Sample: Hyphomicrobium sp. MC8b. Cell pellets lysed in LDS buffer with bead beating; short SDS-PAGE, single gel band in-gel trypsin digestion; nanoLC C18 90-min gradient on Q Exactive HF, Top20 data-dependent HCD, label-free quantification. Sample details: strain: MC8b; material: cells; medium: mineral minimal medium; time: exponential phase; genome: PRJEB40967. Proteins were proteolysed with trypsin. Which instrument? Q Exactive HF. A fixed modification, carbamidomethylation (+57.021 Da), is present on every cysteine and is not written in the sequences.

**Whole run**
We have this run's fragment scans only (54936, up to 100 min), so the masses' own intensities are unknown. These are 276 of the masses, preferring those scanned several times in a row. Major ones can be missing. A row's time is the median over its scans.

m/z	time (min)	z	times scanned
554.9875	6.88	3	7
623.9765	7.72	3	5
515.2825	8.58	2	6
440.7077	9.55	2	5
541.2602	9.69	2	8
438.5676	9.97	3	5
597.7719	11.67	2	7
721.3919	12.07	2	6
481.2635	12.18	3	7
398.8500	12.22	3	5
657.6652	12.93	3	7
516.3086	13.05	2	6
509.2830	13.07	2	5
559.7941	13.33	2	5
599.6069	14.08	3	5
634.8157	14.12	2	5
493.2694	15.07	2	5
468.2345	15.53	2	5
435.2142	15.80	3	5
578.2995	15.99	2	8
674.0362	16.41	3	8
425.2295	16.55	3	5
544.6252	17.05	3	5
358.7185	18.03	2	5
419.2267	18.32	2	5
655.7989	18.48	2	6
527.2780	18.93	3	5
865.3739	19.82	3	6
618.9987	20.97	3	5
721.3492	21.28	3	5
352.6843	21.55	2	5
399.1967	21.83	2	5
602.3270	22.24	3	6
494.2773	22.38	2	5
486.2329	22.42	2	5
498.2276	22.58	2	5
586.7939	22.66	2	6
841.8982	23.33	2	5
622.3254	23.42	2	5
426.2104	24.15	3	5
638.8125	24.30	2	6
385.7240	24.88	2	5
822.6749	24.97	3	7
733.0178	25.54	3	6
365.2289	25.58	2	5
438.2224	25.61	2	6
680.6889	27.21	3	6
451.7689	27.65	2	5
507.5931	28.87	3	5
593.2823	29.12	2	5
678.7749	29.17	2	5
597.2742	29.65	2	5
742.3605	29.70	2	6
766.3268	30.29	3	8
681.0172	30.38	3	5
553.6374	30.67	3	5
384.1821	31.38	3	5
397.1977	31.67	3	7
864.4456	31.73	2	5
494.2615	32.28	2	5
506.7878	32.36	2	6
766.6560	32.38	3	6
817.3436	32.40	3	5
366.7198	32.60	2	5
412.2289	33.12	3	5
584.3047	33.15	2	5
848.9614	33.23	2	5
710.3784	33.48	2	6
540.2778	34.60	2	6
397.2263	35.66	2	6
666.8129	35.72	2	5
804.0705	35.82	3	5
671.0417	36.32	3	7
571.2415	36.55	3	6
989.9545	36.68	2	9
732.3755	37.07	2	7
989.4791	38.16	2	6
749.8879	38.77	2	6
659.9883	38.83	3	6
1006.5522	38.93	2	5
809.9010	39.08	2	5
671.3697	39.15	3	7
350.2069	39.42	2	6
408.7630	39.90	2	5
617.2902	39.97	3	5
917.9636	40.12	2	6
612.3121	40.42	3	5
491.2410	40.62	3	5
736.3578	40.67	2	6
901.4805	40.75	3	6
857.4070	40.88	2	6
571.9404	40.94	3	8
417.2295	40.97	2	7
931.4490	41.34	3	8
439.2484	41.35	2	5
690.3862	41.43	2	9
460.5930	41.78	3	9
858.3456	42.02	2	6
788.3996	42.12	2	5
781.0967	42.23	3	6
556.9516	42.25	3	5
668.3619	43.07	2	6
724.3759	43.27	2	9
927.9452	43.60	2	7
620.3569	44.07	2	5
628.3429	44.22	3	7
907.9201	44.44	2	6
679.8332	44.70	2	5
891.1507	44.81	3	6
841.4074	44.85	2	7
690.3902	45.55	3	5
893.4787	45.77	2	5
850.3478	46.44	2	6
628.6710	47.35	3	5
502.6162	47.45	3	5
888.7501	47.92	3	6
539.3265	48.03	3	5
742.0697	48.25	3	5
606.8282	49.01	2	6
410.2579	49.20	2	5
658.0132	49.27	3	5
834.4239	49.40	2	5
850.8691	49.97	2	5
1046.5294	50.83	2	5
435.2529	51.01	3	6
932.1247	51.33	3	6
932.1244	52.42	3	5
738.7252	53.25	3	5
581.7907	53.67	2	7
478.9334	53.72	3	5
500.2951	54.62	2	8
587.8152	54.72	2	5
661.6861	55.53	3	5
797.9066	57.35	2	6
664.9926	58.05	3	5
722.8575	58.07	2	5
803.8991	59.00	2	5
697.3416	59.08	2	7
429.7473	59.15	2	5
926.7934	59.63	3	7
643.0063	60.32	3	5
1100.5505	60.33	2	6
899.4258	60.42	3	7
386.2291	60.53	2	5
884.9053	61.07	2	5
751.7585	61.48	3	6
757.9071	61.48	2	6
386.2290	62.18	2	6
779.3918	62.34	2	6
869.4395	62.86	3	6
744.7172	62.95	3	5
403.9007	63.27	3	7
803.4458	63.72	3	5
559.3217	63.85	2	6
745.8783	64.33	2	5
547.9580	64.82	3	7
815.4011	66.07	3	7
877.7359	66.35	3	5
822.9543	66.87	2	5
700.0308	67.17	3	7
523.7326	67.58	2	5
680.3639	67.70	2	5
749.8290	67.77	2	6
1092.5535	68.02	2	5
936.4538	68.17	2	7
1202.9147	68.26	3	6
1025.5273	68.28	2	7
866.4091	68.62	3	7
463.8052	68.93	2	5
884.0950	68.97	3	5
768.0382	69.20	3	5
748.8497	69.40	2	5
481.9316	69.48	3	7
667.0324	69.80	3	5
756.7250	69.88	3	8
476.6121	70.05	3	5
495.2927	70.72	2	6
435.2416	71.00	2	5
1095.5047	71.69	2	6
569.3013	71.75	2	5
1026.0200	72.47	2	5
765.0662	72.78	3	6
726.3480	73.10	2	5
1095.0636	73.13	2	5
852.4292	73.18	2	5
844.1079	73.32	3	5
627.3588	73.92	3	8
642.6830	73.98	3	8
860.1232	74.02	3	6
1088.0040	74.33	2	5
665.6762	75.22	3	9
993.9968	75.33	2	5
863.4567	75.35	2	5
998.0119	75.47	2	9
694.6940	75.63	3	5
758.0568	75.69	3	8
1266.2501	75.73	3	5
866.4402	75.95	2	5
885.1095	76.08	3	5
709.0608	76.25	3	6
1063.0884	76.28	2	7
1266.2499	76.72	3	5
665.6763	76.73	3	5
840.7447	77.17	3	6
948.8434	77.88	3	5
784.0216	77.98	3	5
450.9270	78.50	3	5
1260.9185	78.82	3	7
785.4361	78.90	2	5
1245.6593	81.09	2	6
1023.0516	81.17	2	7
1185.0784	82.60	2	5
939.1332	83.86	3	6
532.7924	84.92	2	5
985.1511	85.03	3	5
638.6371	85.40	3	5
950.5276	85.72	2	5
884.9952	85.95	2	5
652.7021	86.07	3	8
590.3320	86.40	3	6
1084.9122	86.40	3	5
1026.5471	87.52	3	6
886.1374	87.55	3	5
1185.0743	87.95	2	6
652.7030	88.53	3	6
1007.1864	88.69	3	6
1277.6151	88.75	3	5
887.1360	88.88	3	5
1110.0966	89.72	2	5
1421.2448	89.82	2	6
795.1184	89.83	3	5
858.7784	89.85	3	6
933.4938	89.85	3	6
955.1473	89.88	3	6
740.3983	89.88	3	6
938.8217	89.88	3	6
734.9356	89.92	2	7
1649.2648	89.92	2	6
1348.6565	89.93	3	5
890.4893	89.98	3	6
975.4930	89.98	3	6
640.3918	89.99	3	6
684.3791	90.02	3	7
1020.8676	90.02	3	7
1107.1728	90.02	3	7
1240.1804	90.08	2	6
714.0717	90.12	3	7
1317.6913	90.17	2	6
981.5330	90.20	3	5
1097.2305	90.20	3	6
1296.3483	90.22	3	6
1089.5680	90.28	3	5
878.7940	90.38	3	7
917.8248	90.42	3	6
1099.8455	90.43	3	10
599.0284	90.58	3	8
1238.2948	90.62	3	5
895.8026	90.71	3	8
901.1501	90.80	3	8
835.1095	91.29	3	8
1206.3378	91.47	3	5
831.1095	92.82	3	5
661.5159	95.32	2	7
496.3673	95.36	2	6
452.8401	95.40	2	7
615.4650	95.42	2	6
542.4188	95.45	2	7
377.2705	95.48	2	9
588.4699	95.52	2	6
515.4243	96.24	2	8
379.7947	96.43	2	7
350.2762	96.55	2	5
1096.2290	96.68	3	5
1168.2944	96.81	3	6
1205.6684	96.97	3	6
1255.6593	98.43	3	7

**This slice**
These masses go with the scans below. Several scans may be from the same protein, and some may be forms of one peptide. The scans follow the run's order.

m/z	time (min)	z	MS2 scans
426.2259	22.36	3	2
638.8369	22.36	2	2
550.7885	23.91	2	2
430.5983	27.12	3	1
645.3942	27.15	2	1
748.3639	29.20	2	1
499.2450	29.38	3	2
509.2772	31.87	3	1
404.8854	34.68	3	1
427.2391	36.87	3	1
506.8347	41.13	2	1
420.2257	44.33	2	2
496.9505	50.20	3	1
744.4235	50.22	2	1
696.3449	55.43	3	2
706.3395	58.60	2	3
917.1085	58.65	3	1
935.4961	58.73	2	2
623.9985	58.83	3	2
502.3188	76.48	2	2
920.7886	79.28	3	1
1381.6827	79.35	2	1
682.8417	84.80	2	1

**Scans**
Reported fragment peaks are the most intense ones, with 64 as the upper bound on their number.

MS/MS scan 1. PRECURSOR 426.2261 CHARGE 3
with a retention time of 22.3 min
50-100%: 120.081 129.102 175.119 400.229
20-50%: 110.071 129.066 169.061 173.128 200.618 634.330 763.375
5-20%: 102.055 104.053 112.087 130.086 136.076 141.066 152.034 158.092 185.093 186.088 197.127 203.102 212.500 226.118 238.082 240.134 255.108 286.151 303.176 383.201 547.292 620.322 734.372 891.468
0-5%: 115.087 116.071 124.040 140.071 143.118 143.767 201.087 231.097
Peak annotations: y1+ +R = 175.119, y2+ +Q = 303.176, y3+ +P = 400.229, y3++ = 200.618, y4+ +F = 547.292, y5+ +S = 634.330, y6+ +E = 763.375, y7+ +K = 891.468, b2+ +GQ = 186.088, y2-NH3+ = 286.151, y3-NH3+ = 383.201, b2-NH3+ = 169.061, b3-H2O+ = 255.108, a2+ = 158.092, PQ internal = 226.118, immonium E = 102.055, immonium R-NH3 = 112.087, immonium F = 120.081
What it could be: {"GQSLKESFPQR": 0.99}
Source protein: Polyphosphate kinase (ppk, A0A1I7NQ91, Hyphomicrobium facile)

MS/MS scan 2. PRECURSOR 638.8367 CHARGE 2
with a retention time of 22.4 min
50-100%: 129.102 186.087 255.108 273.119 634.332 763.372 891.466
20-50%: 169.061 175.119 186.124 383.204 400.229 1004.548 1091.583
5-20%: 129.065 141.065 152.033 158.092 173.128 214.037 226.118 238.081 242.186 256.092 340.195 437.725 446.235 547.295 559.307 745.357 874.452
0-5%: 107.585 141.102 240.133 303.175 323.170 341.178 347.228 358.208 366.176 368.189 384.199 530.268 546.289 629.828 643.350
The same neutral mass as scan 1, at another charge and at about the same time. The peaks in common include scan 1's b2+, y1+, y2+, y3+, y4+, y5+, y6+ and y7+.
Peak annotations: y1+ +R = 175.119, y2+ +Q = 303.175, y3+ +P = 400.229, y4+ +F = 547.295, y5+ +S = 634.332, y6+ +E = 763.372, y7+ +K = 891.466, y7++ = 446.235, y8+ +L = 1004.548, y9+ +S = 1091.583, y9++ = 546.289, b2+ +GQ = 186.087, b3+ +S = 273.119, b6+ +LKE = 643.350, y3-NH3+ = 383.204, y4-NH3+ = 530.268, y6-H2O+ = 745.357, y7-NH3+ = 874.452, y7-NH3++ = 437.725, b2-NH3+ = 169.061, b3-H2O+ = 255.108, b3-NH3+ = 256.092, b4-H2O+ = 368.189, a2+ = 158.092, parent-H2O++ = 629.828, PQ internal = 226.118, LK internal = 242.186
What it could be: {"GQSLKESFPQR": 0.99}
Source protein: Polyphosphate kinase (ppk, A0A1I7NQ91, Hyphomicrobium facile)

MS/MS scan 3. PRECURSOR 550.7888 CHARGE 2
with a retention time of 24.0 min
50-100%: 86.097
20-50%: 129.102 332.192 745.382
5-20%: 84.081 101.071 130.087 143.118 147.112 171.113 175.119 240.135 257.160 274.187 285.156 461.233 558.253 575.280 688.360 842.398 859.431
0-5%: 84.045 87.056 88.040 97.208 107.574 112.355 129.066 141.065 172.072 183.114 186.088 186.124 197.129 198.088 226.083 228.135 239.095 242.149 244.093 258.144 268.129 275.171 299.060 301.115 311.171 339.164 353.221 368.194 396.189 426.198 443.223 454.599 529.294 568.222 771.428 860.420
Peak annotations: y1+ +K = 147.112, y2+ +Q = 275.171, y3+ +G = 332.192, y4+ +E = 461.233, y5+ +N = 575.280, y6+ +L = 688.360, y7+ +G = 745.382, y8+ +N = 859.431, b2+ +AG = 129.066, b3+ +L = 242.149, y1-H2O+ = 129.102, y1-NH3+ = 130.087, y2-H2O+ = 257.160, y2-NH3+ = 258.144, y4-H2O+ = 443.223, y5-NH3+ = 558.253, y8-NH3+ = 842.398, b4-NH3+ = 339.164, b5-NH3+ = 396.189, a2+ = 101.071, GL-CO internal = 143.118, GL internal = 171.113, NG internal = 172.072, GQ internal = 186.088, NE-H2O internal = 226.083, LN internal = 228.135, NE internal = 244.093, GLN internal = 285.156, NEG internal = 301.115, immonium E-H2O = 84.045, immonium K-NH3 = 84.081, immonium L/I = 86.097, immonium N = 87.056
What it could be: {"AGLNGLNEGQK": 0.99}

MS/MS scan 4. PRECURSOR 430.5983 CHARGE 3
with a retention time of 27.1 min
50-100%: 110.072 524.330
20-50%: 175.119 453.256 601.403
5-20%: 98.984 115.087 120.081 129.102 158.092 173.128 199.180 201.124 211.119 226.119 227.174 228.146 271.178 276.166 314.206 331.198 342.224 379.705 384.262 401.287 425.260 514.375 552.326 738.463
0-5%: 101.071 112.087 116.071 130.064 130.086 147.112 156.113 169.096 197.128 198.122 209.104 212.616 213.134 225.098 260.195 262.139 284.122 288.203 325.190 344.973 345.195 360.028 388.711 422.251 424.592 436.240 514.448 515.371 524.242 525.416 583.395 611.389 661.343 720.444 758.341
Peak annotations: y1+ +R = 175.119, y2+ +L = 288.203, y3+ +L = 401.287, y4+ +L = 514.375, y5+ +S = 601.403, y6+ +H = 738.463, b2+ +AR = 228.146, b4+ +PQ = 453.256, b5+ +V = 552.326, b6++ +H = 345.195, b7++ +S = 388.711, y1-NH3+ = 158.092, y2-NH3+ = 271.178, y3-NH3+ = 384.262, y5-H2O+ = 583.395, b2-NH3+ = 211.119, b7-H2O++ = 379.705, a4+ = 425.260, a5+ = 524.330, parent-H2O+++ = 424.592, SL-CO internal = 173.128, PQ-CO internal = 198.122, LL-CO internal = 199.180, SL internal = 201.124, HS internal = 225.098, PQ internal = 226.119, LL internal = 227.174, SLL internal = 314.206, immonium Q = 101.071, immonium H = 110.072, immonium R-NH3 = 112.087
What it could be: {"ARPQVHSLLLR": 0.99}
Source protein: MoxR-like ATPase (SAMN04488557_2197, A0A1I7NHD5, Hyphomicrobium facile)

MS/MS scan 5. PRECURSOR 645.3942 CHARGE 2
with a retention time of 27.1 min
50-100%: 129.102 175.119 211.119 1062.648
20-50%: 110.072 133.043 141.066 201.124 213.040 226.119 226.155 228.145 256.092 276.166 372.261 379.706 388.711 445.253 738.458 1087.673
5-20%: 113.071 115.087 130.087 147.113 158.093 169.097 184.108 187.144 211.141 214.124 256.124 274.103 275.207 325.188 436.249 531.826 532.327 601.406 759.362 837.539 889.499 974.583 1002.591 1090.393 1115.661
Same neutral mass as scan 4, in a different charge state and at about the same time. Recurring here: that scan's b2+, b7++, y1+, y5+ and y6+.
Peak annotations: y1+ +R = 175.119, y5+ = 601.406, y6+ +H = 738.458, y7+ +V = 837.539, y9+ +PQ = 1062.648, y9++ = 531.826, b2+ +AR = 228.145, b7++ = 388.711, b8+ +L = 889.499, b8++ = 445.253, b9+ +L = 1002.591, b10+ +L = 1115.661, y1-NH3+ = 158.093, b2-NH3+ = 211.119, b7-H2O++ = 379.706, b8-H2O++ = 436.249, a9+ = 974.583, a10+ = 1087.673, SL internal = 201.124, PQ internal = 226.119, PQV internal = 325.188, immonium H = 110.072, y9++ iso1 = 532.327
What it could be: {"ARPQVHSLLLR": 0.99}
Source protein: MoxR-like ATPase (SAMN04488557_2197, A0A1I7NHD5, Hyphomicrobium facile)

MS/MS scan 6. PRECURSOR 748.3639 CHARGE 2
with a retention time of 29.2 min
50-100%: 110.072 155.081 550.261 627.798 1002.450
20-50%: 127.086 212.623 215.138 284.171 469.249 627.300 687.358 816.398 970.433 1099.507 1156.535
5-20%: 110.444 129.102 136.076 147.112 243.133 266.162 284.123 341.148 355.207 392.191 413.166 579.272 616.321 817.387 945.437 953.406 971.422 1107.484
Peak annotations: y1+ +K = 147.112, y2+ +H = 284.171, y3+ +A = 355.207, y4+ +N = 469.249, y5+ +F = 616.321, y6+ +A = 687.358, y7+ +E = 816.398, y8+ +E = 945.437, y9+ +G = 1002.450, y10+ +P = 1099.507, y10++ = 550.261, y11+ +G = 1156.535, y12++ +P = 627.300, b2+ +IE = 243.133, y1-H2O+ = 129.102, y2-H2O+ = 266.162, a2+ = 215.138, PG-CO internal = 127.086, PG internal = 155.081, EPG internal = 284.123, PGEE internal = 413.166, immonium H = 110.072, y12++ iso1 = 627.798
What it could be: {"IEPGPGEEAFNAHK": 0.99}
Source protein: Polyphosphate kinase (ppk, A0A1I7NQ91, Hyphomicrobium facile) (or a close relative)

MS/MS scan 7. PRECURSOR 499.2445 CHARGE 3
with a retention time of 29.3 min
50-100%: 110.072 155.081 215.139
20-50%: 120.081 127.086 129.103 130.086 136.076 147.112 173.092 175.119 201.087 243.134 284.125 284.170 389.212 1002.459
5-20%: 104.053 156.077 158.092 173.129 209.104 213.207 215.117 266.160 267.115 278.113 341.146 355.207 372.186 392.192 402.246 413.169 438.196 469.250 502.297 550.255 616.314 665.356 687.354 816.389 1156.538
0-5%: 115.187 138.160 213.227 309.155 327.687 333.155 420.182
The same neutral mass as scan 6, in a different charge state and at about the same time. Recurring here: that scan's y3+, y4+, y5+, y6+, y7+, y9+, y10++ and y11+.
Peak annotations: y1+ +K = 147.112, y2+ +H = 284.170, y3+ +A = 355.207, y4+ +N = 469.250, y5+ +F = 616.314, y6+ +A = 687.354, y7+ +E = 816.389, y9+ +GE = 1002.459, y10++ +P = 550.255, y11+ +G = 1156.538, b2+ +IE = 243.134, y1-H2O+ = 129.103, y1-NH3+ = 130.086, y2-H2O+ = 266.160, a2+ = 215.139, PG-CO internal = 127.086, PG internal = 155.081, EA-CO internal = 173.092, EA internal = 201.087, AH internal = 209.104, EPG internal = 284.125, PGPG internal = 309.155, AFN internal = 333.155, GPGE internal = 341.146, PGPGE internal = 438.196, immonium H = 110.072, immonium F = 120.081
What it could be: {"IEPGPGEEAFNAHK": 0.99}
Source protein: Polyphosphate kinase (ppk, A0A1I7NQ91, Hyphomicrobium facile) (or a close relative)

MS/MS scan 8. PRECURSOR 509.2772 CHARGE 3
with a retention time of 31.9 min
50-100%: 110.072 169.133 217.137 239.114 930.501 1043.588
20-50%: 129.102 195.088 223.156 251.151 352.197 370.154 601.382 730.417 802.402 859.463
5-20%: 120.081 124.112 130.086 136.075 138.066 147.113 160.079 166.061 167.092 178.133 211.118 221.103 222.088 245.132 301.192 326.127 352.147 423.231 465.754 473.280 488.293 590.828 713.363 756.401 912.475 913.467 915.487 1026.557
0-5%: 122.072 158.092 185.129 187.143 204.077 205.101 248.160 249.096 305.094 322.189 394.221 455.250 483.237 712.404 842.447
Peak annotations: y1+ +K = 147.113, y4+ +RNA = 488.293, y5+ +I = 601.382, y5++ = 301.192, y6+ +E = 730.417, y7+ +E = 859.463, y8+ +A = 930.501, y8++ = 465.754, y9+ +I = 1043.588, y10++ +H = 590.828, y10+++ = 394.221, b2+ +IM = 245.132, b4+ +TH = 483.237, y1-H2O+ = 129.102, y1-NH3+ = 130.086, y6-H2O+ = 712.404, y8-NH3+ = 913.467, y9-NH3+ = 1026.557, a2+ = 217.137, IA internal = 185.129, TH-CO internal = 211.118, TH-H2O internal = 221.103, HI-CO internal = 223.156, TH internal = 239.114, HI internal = 251.151, HIA internal = 322.189, THI internal = 352.197, MTH internal = 370.154, immonium H = 110.072
What it could be: {"IMTHIAEEIRNAK": 0.99}
Source protein: Polyphosphate kinase (ppk, A0A1I7NQ91, Hyphomicrobium facile)

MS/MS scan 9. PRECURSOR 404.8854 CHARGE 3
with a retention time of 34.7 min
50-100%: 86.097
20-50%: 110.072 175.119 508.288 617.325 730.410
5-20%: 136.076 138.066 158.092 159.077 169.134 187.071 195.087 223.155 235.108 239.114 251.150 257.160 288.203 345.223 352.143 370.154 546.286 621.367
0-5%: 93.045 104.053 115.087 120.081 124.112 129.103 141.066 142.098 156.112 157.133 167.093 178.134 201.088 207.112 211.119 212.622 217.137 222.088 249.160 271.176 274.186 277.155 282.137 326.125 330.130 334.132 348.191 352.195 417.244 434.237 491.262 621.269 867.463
Against scan 8, this peptide measures about 313.18 Da lighter. Shifted by that mass: that scan's y4+ to 175.119 (y1+ here), y5+ to 288.203 (y2+ here), y6+ to 417.244 (y3+ here), y7+ to 546.286 (y4+ here), y8+ to 617.325 (y5+ here).
Peak annotations: y1+ +R = 175.119, y2+ +I = 288.203, y3+ +E = 417.244, y4+ +E = 546.286, y5+ +A = 617.325, y6+ +I = 730.410, y7+ +H = 867.463, y7++ = 434.237, y1-NH3+ = 158.092, y2-NH3+ = 271.176, a2+ = 217.137, AE internal = 201.088, TH-CO internal = 211.119, HI-CO internal = 223.155, TH internal = 239.114, HI internal = 251.150, AEE internal = 330.130, MTH-H2O internal = 352.143, THI internal = 352.195, MTH internal = 370.154, immonium L/I = 86.097, immonium M = 104.053, immonium H = 110.072
What it could be: {"IMTHIAEEIR": 0.99}
Source protein: Polyphosphate kinase (ppk, A0A1I7NQ91, Hyphomicrobium facile)

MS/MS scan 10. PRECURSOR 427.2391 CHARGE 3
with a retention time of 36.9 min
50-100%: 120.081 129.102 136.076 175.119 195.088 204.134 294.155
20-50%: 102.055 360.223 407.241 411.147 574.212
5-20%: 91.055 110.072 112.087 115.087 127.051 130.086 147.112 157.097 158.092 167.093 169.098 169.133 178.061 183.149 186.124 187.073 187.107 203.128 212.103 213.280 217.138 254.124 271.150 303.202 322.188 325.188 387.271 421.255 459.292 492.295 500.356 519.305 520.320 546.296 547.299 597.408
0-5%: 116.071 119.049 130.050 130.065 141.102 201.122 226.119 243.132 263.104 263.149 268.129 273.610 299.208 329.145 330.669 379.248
Peak annotations: y1+ +K = 147.112, y2+ +G = 204.134, y3+ +V = 303.202, y4+ +G = 360.223, y5+ +V = 459.292, b2+ +GH = 195.088, b3+ +V = 294.155, b4+ +L = 407.241, b5+ +L = 520.320, b6++ +E = 325.188, y1-H2O+ = 129.102, y1-NH3+ = 130.086, y2-H2O+ = 186.124, y2-NH3+ = 187.107, a2+ = 167.093, a4+ = 379.248, GDVG internal = 329.145, immonium E = 102.055, immonium H = 110.072
What it could be: {"GHVLLEGDVGVGK": 0.99}
Source protein: MoxR-like ATPase (SAMN04488557_2197, A0A1I7NHD5, Hyphomicrobium facile)

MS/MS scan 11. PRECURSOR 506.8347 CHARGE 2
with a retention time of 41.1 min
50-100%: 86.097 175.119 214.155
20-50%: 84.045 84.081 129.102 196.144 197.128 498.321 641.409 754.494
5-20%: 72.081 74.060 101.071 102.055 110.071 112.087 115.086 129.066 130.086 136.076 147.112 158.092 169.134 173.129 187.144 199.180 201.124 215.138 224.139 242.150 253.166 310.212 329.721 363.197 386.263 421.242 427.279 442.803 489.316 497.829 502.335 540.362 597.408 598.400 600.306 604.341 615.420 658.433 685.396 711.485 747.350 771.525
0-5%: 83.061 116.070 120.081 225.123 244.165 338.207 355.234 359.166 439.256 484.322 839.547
Peak annotations: y1+ +R = 175.119, y5+ = 658.433, y5++ = 329.721, y6+ +L = 771.525, y6++ = 386.263, y7++ +I = 442.803, b2+ +QI = 242.150, b3+ +L = 355.234, y1-NH3+ = 158.092, y3-NH3+ = 427.279, y4-NH3+ = 540.362, y5-NH3+ = 641.409, y6-NH3+ = 754.494, b2-H2O+ = 224.139, b2-NH3+ = 225.123, b3-NH3+ = 338.207, b4-NH3+ = 439.256, a1+ = 101.071, a2+ = 214.155, parent-H2O++ = 497.829, parent-NH3++ = 498.321, LT-CO internal = 187.144, LT-H2O internal = 197.128, LT internal = 215.138, TILR internal = 484.322, immonium T = 74.060, immonium Q-NH3 = 84.045, immonium L/I = 86.097, immonium R-NH3 = 112.087
What it could be: {"QILTILRR": 0.98}

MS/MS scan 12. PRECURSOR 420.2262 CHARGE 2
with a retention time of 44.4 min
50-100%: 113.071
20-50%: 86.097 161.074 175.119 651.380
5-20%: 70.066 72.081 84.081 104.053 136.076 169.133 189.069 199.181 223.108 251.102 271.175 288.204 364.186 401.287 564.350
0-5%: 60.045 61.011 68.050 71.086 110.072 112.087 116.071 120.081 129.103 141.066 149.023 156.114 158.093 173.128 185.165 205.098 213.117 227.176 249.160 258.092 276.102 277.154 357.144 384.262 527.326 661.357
Peak annotations: y1+ +R = 175.119, y2+ +I = 288.204, y3+ +L = 401.287, y4+ +Y = 564.350, y5+ +S = 651.380, b2+ +GM = 189.069, b3+ +S = 276.102, y1-NH3+ = 158.093, y2-NH3+ = 271.175, y3-NH3+ = 384.262, b3-H2O+ = 258.092, a2+ = 161.074, LI-CO internal = 199.181, SY-CO internal = 223.108, LI internal = 227.176, YL-CO internal = 249.160, SY internal = 251.102, YL internal = 277.154, SYL internal = 364.186, immonium S = 60.045, immonium L/I = 86.097, immonium M = 104.053, immonium R-NH3 = 112.087, immonium Y = 136.076
What it could be: {"GMSYLIR": 0.99}
Source protein: MoxR-like ATPase (SAMN04488557_2197, A0A1I7NHD5, Hyphomicrobium facile)

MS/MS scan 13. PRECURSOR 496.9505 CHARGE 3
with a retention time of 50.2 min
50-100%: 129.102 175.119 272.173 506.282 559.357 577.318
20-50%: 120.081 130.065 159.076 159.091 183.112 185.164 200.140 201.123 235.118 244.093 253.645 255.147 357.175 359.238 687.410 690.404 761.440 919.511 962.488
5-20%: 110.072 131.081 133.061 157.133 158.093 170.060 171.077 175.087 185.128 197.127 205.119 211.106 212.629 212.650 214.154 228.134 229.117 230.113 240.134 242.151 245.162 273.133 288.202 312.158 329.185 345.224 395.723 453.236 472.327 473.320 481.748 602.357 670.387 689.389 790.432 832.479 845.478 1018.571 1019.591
Peak annotations: y1+ +R = 175.119, y2+ +P = 272.173, y3++ +H = 205.119, y4+ +P = 506.282, y4++ = 253.645, y5+ +A = 577.318, y6+ +L = 690.404, y7+ +A = 761.440, y8+ +A = 832.479, y9+ +S = 919.511, y10+ +V = 1018.571, b2+ +LD = 229.117, b3+ +Q = 357.175, y1-NH3+ = 158.093, y2-NH3+ = 255.147, b2-H2O+ = 211.106, b4-NH3+ = 453.236, a2+ = 201.123, a3+ = 329.185, SA-CO internal = 131.081, AL-CO internal = 157.133, SA internal = 159.076, AL internal = 185.128, QL-CO internal = 214.154, SAA internal = 230.113, PH internal = 235.118, QL internal = 242.151, DQ internal = 244.093, immonium H = 110.072
What it could be: {"LDQLVSAALAPHPR isolated at M+1": 0.99}
Source protein: Uncharacterized protein (HYPDE_37688, N0B6I8, Hyphomicrobium denitrificans)

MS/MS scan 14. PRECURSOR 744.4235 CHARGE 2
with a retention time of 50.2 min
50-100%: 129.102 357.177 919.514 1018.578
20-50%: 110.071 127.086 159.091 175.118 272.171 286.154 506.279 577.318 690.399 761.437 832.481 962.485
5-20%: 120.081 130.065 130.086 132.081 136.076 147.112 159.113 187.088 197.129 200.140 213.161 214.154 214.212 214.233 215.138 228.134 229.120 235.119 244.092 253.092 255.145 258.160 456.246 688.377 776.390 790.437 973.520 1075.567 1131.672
Peak annotations: y1+ +R = 175.118, y2+ +P = 272.171, y4+ +PH = 506.279, y5+ +A = 577.318, y6+ +L = 690.399, y7+ +A = 761.437, y8+ +A = 832.481, y9+ +S = 919.514, y10+ +V = 1018.578, y11+ +L = 1131.672, b2+ +LD = 229.120, b3+ +Q = 357.177, y2-NH3+ = 255.145, LV internal = 213.161, PH internal = 235.119, DQ internal = 244.092, DQLV internal = 456.246, immonium H = 110.071
What it could be: {"LDQLVSAALAPHPR": 0.99}
Source protein: Uncharacterized protein (HYPDE_37688, N0B6I8, Hyphomicrobium denitrificans)

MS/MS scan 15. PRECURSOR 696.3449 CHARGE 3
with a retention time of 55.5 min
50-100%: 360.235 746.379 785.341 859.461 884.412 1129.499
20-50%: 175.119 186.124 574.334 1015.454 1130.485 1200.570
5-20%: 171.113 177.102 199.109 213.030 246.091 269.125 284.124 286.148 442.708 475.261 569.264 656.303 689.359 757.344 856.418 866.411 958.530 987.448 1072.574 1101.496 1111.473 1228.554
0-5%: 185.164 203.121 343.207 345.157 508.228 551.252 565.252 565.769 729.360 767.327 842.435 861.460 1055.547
Peak annotations: y1+ +R = 175.119, y3+ +GK = 360.235, y4+ +D = 475.261, y5+ +V = 574.334, y6+ +D = 689.359, y7+ +G = 746.379, y8+ +I = 859.461, y9+ +V = 958.530, y10+ +N = 1072.574, b2+ +ER = 286.148, b5+ +PGE = 569.264, b6+ +S = 656.303, b7+ +E = 785.341, b8+ +V = 884.412, b8++ = 442.708, b9+ +M = 1015.454, b9++ = 508.228, b10+ +N = 1129.499, b10++ = 565.252, b11+ +V = 1228.554, b14++ +IGD = 757.344, y3-NH3+ = 343.207, y7-NH3+ = 729.360, y8-NH3+ = 842.435, y10-NH3+ = 1055.547, b2-NH3+ = 269.125, b5-H2O+ = 551.252, b7-H2O+ = 767.327, b8-H2O+ = 866.411, b10-H2O+ = 1111.473, a8+ = 856.418, a10+ = 1101.496, a11+ = 1200.570, IG internal = 171.113, GK internal = 186.124, MN internal = 246.091, PGE internal = 284.124, VMN internal = 345.157
What it could be: {"ERPGESEVMNVIGDVDGKR": 0.99}

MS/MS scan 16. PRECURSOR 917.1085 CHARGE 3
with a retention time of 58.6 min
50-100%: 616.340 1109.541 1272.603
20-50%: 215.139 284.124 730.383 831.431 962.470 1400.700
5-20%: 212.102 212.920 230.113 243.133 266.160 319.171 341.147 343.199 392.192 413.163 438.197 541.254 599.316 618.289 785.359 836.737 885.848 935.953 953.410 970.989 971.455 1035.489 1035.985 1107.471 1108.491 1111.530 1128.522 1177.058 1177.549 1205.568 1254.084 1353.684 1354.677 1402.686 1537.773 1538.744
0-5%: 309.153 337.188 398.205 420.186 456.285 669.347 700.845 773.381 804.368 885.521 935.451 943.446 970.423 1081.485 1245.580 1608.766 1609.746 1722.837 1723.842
Against scan 6, the neutral mass is about 1253.59 Da heavier. The peaks in common include that scan's b2+. Moved by the same mass, divided by the ion's charge: that scan's y1+ to 1400.700 (y12+ here), y2+ to 1537.773 (y13+ here), y3+ to 1608.766 (y14+ here), y4+ to 1722.837 (y15+ here), y10++ to 1177.058 (y21++ here).
Peak annotations: y3+ +SGR = 319.171, y6+ +PSL = 616.340, y7+ +N = 730.383, y8+ +T = 831.431, y9+ +M = 962.470, y10+ +F = 1109.541, y11+ +Y = 1272.603, y12+ +K = 1400.700, y12++ = 700.845, y13+ +H = 1537.773, y14+ +A = 1608.766, y15+ +N = 1722.837, y16++ +F = 935.451, y17++ +A = 970.989, y18++ +E = 1035.489, y20++ +GE = 1128.522, y21++ +P = 1177.058, y22++ +G = 1205.568, y23++ +P = 1254.084, b2+ +IE = 243.133, y6-NH3+ = 599.316, y23-NH3++ = 1245.580, a2+ = 215.139, NP internal = 212.102, HK internal = 266.160, EPG internal = 284.124, PGPG internal = 309.153, GPGE internal = 341.147, PGEE internal = 413.163, PGPGE internal = 438.197, y18++ iso1 = 1035.985, y15+ iso1 = 1723.842
What it could be: {"IEPGPGEEAFNAHKYFMTNPSLSGR": 0.99}
Source protein: Polyphosphate kinase (ppk, A0A1I7NQ91, Hyphomicrobium facile) (or a close relative)

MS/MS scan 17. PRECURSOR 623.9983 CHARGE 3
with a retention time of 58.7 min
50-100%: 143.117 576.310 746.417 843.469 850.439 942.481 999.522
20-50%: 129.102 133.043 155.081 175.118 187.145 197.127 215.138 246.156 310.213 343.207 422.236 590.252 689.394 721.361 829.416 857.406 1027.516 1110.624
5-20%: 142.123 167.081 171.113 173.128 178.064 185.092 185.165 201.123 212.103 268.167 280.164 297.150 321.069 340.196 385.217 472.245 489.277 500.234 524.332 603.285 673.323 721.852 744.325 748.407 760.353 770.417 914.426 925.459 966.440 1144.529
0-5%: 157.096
Peak annotations: y1+ +R = 175.118, y4+ +SNI = 489.277, y5+ +S = 576.310, y6+ +L = 689.394, y7+ +G = 746.417, y8+ +P = 843.469, y8++ = 422.236, y11+ +PGI = 1110.624, y14++ +CLR = 770.417, y15++ +C = 850.439, b2+ +GI = 171.113, b6+ = 760.353, b7+ +P = 857.406, b8+ +G = 914.426, b9+ +I = 1027.516, y3-NH3+ = 385.217, y4-NH3+ = 472.245, a2+ = 143.117, a7+ = 829.416, a9+ = 999.522, PG internal = 155.081, LS-CO internal = 173.128, LS internal = 201.123, PGI internal = 268.167, CC internal = 321.069, CCLR internal = 590.252, immonium C(cam) = 133.043
What it could be: {"GICCLRPGIPGLSSNIR": 0.99}
Source protein: Polyphosphate kinase (ppk, A0A1I7NQ91, Hyphomicrobium facile)

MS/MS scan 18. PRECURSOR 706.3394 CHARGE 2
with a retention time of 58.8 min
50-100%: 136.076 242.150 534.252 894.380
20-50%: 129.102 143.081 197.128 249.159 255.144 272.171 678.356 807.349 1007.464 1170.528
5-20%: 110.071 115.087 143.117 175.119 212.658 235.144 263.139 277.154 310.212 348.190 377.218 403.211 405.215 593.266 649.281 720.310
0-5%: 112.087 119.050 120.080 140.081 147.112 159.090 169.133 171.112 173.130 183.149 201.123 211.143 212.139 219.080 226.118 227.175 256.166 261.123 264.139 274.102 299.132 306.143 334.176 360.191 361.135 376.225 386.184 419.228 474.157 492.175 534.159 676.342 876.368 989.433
Peak annotations: y1+ +R = 175.119, y2+ +P = 272.171, y3+ +M = 403.211, y4+ +M = 534.252, y5+ +D = 649.281, y6+ +A = 720.310, y7+ +S = 807.349, y8+ +S = 894.380, y9+ +I = 1007.464, y10+ +Y = 1170.528, b2+ +AA = 143.081, b3+ +V = 242.150, b4+ +Y = 405.215, y2-NH3+ = 255.144, y3-NH3+ = 386.184, y8-H2O+ = 876.368, a2+ = 115.087, a4+ = 377.218, AV-CO internal = 143.117, AV internal = 171.112, IS internal = 201.123, VY-CO internal = 235.144, YI-CO internal = 249.159, VY internal = 263.139, SAD internal = 274.102, YI internal = 277.154, AVY internal = 334.176, SSAD internal = 361.135, VYI internal = 376.225, immonium R-NH3 = 112.087, immonium Y = 136.076
What it could be: {"AAVYISSADMMPR": 0.99}
Source protein: Polyphosphate kinase (ppk, A0A1I7NQ91, Hyphomicrobium facile)

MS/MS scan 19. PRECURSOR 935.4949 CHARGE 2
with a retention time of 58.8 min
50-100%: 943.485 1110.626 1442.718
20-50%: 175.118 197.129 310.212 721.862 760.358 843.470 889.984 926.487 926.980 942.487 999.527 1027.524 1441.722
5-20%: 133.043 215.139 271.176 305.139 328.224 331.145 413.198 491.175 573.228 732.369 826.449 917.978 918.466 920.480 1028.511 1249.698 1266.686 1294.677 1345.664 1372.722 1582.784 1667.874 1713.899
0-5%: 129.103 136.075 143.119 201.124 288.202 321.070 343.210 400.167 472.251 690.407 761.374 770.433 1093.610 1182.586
Same neutral mass as scan 17, at another charge and at about the same time. Recurring here: that scan's b6+, b9+, y1+, y8+, y11+ and y14++.
Peak annotations: y1+ +R = 175.118, y2+ +I = 288.202, y8+ = 843.470, y11+ +PGI = 1110.626, y13++ +LR = 690.407, y14++ +C = 770.433, b3+ +GIC = 331.145, b4+ +C = 491.175, b6+ +LR = 760.358, b9+ +PGI = 1027.524, b12+ +PGL = 1294.677, b15+ +SSN = 1582.784, y2-NH3+ = 271.176, y4-NH3+ = 472.251, y8-NH3+ = 826.449, y11-NH3+ = 1093.610, y12-NH3+ = 1249.698, a2+ = 143.119, a6+ = 732.369, a9+ = 999.527, a12+ = 1266.686, parent-H2O++ = 926.487, parent-NH3++ = 926.980, LS internal = 201.124, CC internal = 321.070, immonium C(cam) = 133.043
What it could be: {"GICCLRPGIPGLSSNIR": 0.90}
Source protein: Polyphosphate kinase (ppk, A0A1I7NQ91, Hyphomicrobium facile)

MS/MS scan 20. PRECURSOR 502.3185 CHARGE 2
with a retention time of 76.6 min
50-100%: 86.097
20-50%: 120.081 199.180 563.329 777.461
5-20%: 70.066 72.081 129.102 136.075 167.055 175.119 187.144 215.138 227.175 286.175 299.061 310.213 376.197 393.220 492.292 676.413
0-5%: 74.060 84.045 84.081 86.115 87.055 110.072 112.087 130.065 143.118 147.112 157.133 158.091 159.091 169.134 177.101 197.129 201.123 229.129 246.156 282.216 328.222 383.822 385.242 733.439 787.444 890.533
Peak annotations: y1+ +R = 175.119, y2+ +A = 246.156, y3+ +F = 393.220, y4+ +V = 492.292, y5+ +A = 563.329, y6+ +I = 676.413, y7+ +T = 777.461, b2+ +LL = 227.175, b3+ +T = 328.222, y1-NH3+ = 158.091, y2-NH3+ = 229.129, y3-NH3+ = 376.197, b3-H2O+ = 310.213, a2+ = 199.180, LT-CO internal = 187.144, LT-H2O internal = 197.129, LT internal = 215.138, TIA internal = 286.175, TIAV internal = 385.242, immonium V = 72.081, immonium T = 74.060, immonium L/I = 86.097, immonium R-NH3 = 112.087, immonium F = 120.081
What it could be: {"LLTIAVFAR": 0.99}
Source protein: MoxR-like ATPase (SAMN04488557_2197, A0A1I7NHD5, Hyphomicrobium facile)

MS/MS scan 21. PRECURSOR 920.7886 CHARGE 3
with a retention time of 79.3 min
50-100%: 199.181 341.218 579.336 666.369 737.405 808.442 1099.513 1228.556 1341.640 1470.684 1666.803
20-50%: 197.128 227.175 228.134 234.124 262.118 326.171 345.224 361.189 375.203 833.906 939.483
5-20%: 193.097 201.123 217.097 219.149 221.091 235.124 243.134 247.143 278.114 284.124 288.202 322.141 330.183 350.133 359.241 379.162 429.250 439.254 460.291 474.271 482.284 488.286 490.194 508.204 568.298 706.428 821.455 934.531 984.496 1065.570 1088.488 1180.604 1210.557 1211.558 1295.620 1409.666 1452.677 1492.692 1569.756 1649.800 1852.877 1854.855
Peak annotations: y2+ +IR = 288.202, y3+ +G = 345.224, y4+ +H = 482.284, y5+ +P = 579.336, y6+ +S = 666.369, y7+ +A = 737.405, y8+ +A = 808.442, y9+ +M = 939.483, y10+ +C = 1099.513, y11+ +E = 1228.556, y12+ +L = 1341.640, y13+ +E = 1470.684, y14+ +V = 1569.756, y15+ +P = 1666.803, y15++ = 833.906, y17+ +GE = 1852.877, b2+ +IL = 227.175, b3+ +N = 341.218, b4+ +F = 488.286, y13-H2O+ = 1452.677, a2+ = 199.181, a4+ = 460.291, GY-CO internal = 193.097, PV internal = 197.128, VT internal = 201.123, FV-CO internal = 219.149, GY internal = 221.091, LN internal = 228.134, NF-CO internal = 234.124, EL internal = 243.134, FV internal = 247.143, NF internal = 262.118, GYG internal = 278.114, GEP internal = 284.124, TGY internal = 322.141, EPV internal = 326.171, YGE internal = 350.133, NFV internal = 361.189, LNF internal = 375.203, TGYG internal = 379.162, PVEL internal = 439.254, LNFV internal = 474.271, PVELE internal = 568.298
What it could be: {"ILNFVTGYGEPVELECMAASPHGIR": 0.99}
Source protein: Polyphosphate kinase (ppk, A0A1I7NQ91, Hyphomicrobium facile)
Probably co-isolated: AGGVM[Oxidation]NDDMIDAYIALR, charge 2, m/z 920.93; its peaks: y3+ = 359.241, y6+ = 706.428, y7+ = 821.455, y8+ = 934.531, y9+ = 1065.570, y10+ = 1180.604, y12+ = 1409.666

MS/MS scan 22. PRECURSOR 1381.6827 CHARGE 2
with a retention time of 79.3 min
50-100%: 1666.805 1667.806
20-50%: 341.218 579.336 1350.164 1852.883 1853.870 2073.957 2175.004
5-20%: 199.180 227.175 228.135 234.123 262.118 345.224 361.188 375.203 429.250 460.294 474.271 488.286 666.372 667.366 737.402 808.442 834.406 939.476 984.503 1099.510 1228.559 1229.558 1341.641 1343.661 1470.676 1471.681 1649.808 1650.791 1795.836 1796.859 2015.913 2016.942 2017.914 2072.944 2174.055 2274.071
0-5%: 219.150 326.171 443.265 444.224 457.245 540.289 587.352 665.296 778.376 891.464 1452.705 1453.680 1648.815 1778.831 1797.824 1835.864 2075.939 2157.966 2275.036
Peak annotations: y3+ +GIR = 345.224, y5+ +PH = 579.336, y6+ +S = 666.372, y7+ +A = 737.402, y8+ +A = 808.442, y9+ +M = 939.476, y10+ +C = 1099.510, y11+ +E = 1228.559, y12+ +L = 1341.641, y13+ +E = 1470.676, y15+ +PV = 1666.805, y16+ +E = 1795.836, y17+ +G = 1852.883, y18+ +Y = 2015.913, y19+ +G = 2072.944, b2+ +IL = 227.175, b3+ +N = 341.218, b4+ +F = 488.286, b5+ +V = 587.352, y15-H2O+ = 1648.815, y16-NH3+ = 1778.831, y17-NH3+ = 1835.864, b8-NH3+ = 891.464, a2+ = 199.180, a4+ = 460.294, LN internal = 228.135, NF-CO internal = 234.123, NF internal = 262.118, EPV internal = 326.171, NFV internal = 361.188, LNF internal = 375.203, LNFV internal = 474.271, y11+ iso1 = 1229.558, y13+ iso1 = 1471.681, y15-H2O+ iso1 = 1649.808, y15+ iso1 = 1667.806, y19+ iso1 = 2073.957
What it could be: {"ILNFVTGYGEPVELECMAASPHGIR isolated at M+2": 0.99}
Source protein: Polyphosphate kinase (ppk, A0A1I7NQ91, Hyphomicrobium facile)

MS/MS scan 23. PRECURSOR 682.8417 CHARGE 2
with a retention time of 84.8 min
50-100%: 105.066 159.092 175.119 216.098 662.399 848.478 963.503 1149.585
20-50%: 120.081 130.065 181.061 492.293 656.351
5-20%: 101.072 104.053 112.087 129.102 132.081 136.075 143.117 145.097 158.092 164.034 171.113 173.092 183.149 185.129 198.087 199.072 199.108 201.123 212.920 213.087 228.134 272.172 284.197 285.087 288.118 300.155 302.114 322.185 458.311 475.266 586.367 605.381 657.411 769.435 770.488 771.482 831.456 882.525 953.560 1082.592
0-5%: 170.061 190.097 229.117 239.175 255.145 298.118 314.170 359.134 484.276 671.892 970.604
Peak annotations: -
What it could be: no confident match

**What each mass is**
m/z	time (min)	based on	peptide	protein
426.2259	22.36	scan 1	GQSLKESFPQR	ppk
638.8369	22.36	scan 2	GQSLKESFPQR	ppk
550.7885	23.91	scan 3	AGLNGLNEGQK	-
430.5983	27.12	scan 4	ARPQVHSLLLR	MoxR-like ATPase (A0A1I7NHD5)
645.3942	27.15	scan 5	ARPQVHSLLLR	MoxR-like ATPase (A0A1I7NHD5)
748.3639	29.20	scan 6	IEPGPGEEAFNAHK	ppk (or a close relative)
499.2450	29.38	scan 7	IEPGPGEEAFNAHK	ppk (or a close relative)
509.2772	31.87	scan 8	IMTHIAEEIRNAK	ppk
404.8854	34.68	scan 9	IMTHIAEEIR	ppk
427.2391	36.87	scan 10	GHVLLEGDVGVGK	MoxR-like ATPase (A0A1I7NHD5)
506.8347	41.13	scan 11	QILTILRR	-
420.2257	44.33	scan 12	GMSYLIR	MoxR-like ATPase (A0A1I7NHD5)
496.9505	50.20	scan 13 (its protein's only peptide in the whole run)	LDQLVSAALAPHPR isolated at M+1	Uncharacterized protein (N0B6I8) (rests on one peptide)
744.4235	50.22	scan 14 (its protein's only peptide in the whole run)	LDQLVSAALAPHPR	Uncharacterized protein (N0B6I8) (rests on one peptide)
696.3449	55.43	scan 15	ERPGESEVMNVIGDVDGKR	-
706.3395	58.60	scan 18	AAVYISSADMMPR	ppk
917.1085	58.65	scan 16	IEPGPGEEAFNAHKYFMTNPSLSGR	ppk (or a close relative)
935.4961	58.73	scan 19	GICCLRPGIPGLSSNIR	ppk
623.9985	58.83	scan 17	GICCLRPGIPGLSSNIR	ppk
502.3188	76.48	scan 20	LLTIAVFAR	MoxR-like ATPase (A0A1I7NHD5)
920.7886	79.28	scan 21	ILNFVTGYGEPVELECMAASPHGIR	ppk
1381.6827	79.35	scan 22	ILNFVTGYGEPVELECMAASPHGIR isolated at M+2	ppk
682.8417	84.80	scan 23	unlabelled	-

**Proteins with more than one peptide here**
- Scans 1, 2, 6, 7, 8, 9, 16, 17, 18, 19, 21 and 22: 8 peptides of Polyphosphate kinase (ppk, A0A1I7NQ91, Hyphomicrobium facile). These scans cover residues 499-523, 526-538, 577-593, 621-633 and 681-716 of its 721 residues. 2 of the peptides could also come from a close relative.
- Scans 4, 5, 10, 12 and 20: 4 peptides of MoxR-like ATPase (SAMN04488557_2197, A0A1I7NHD5, Hyphomicrobium facile). These scans cover residues 48-69, 135-145 and 288-294 of its 353 residues.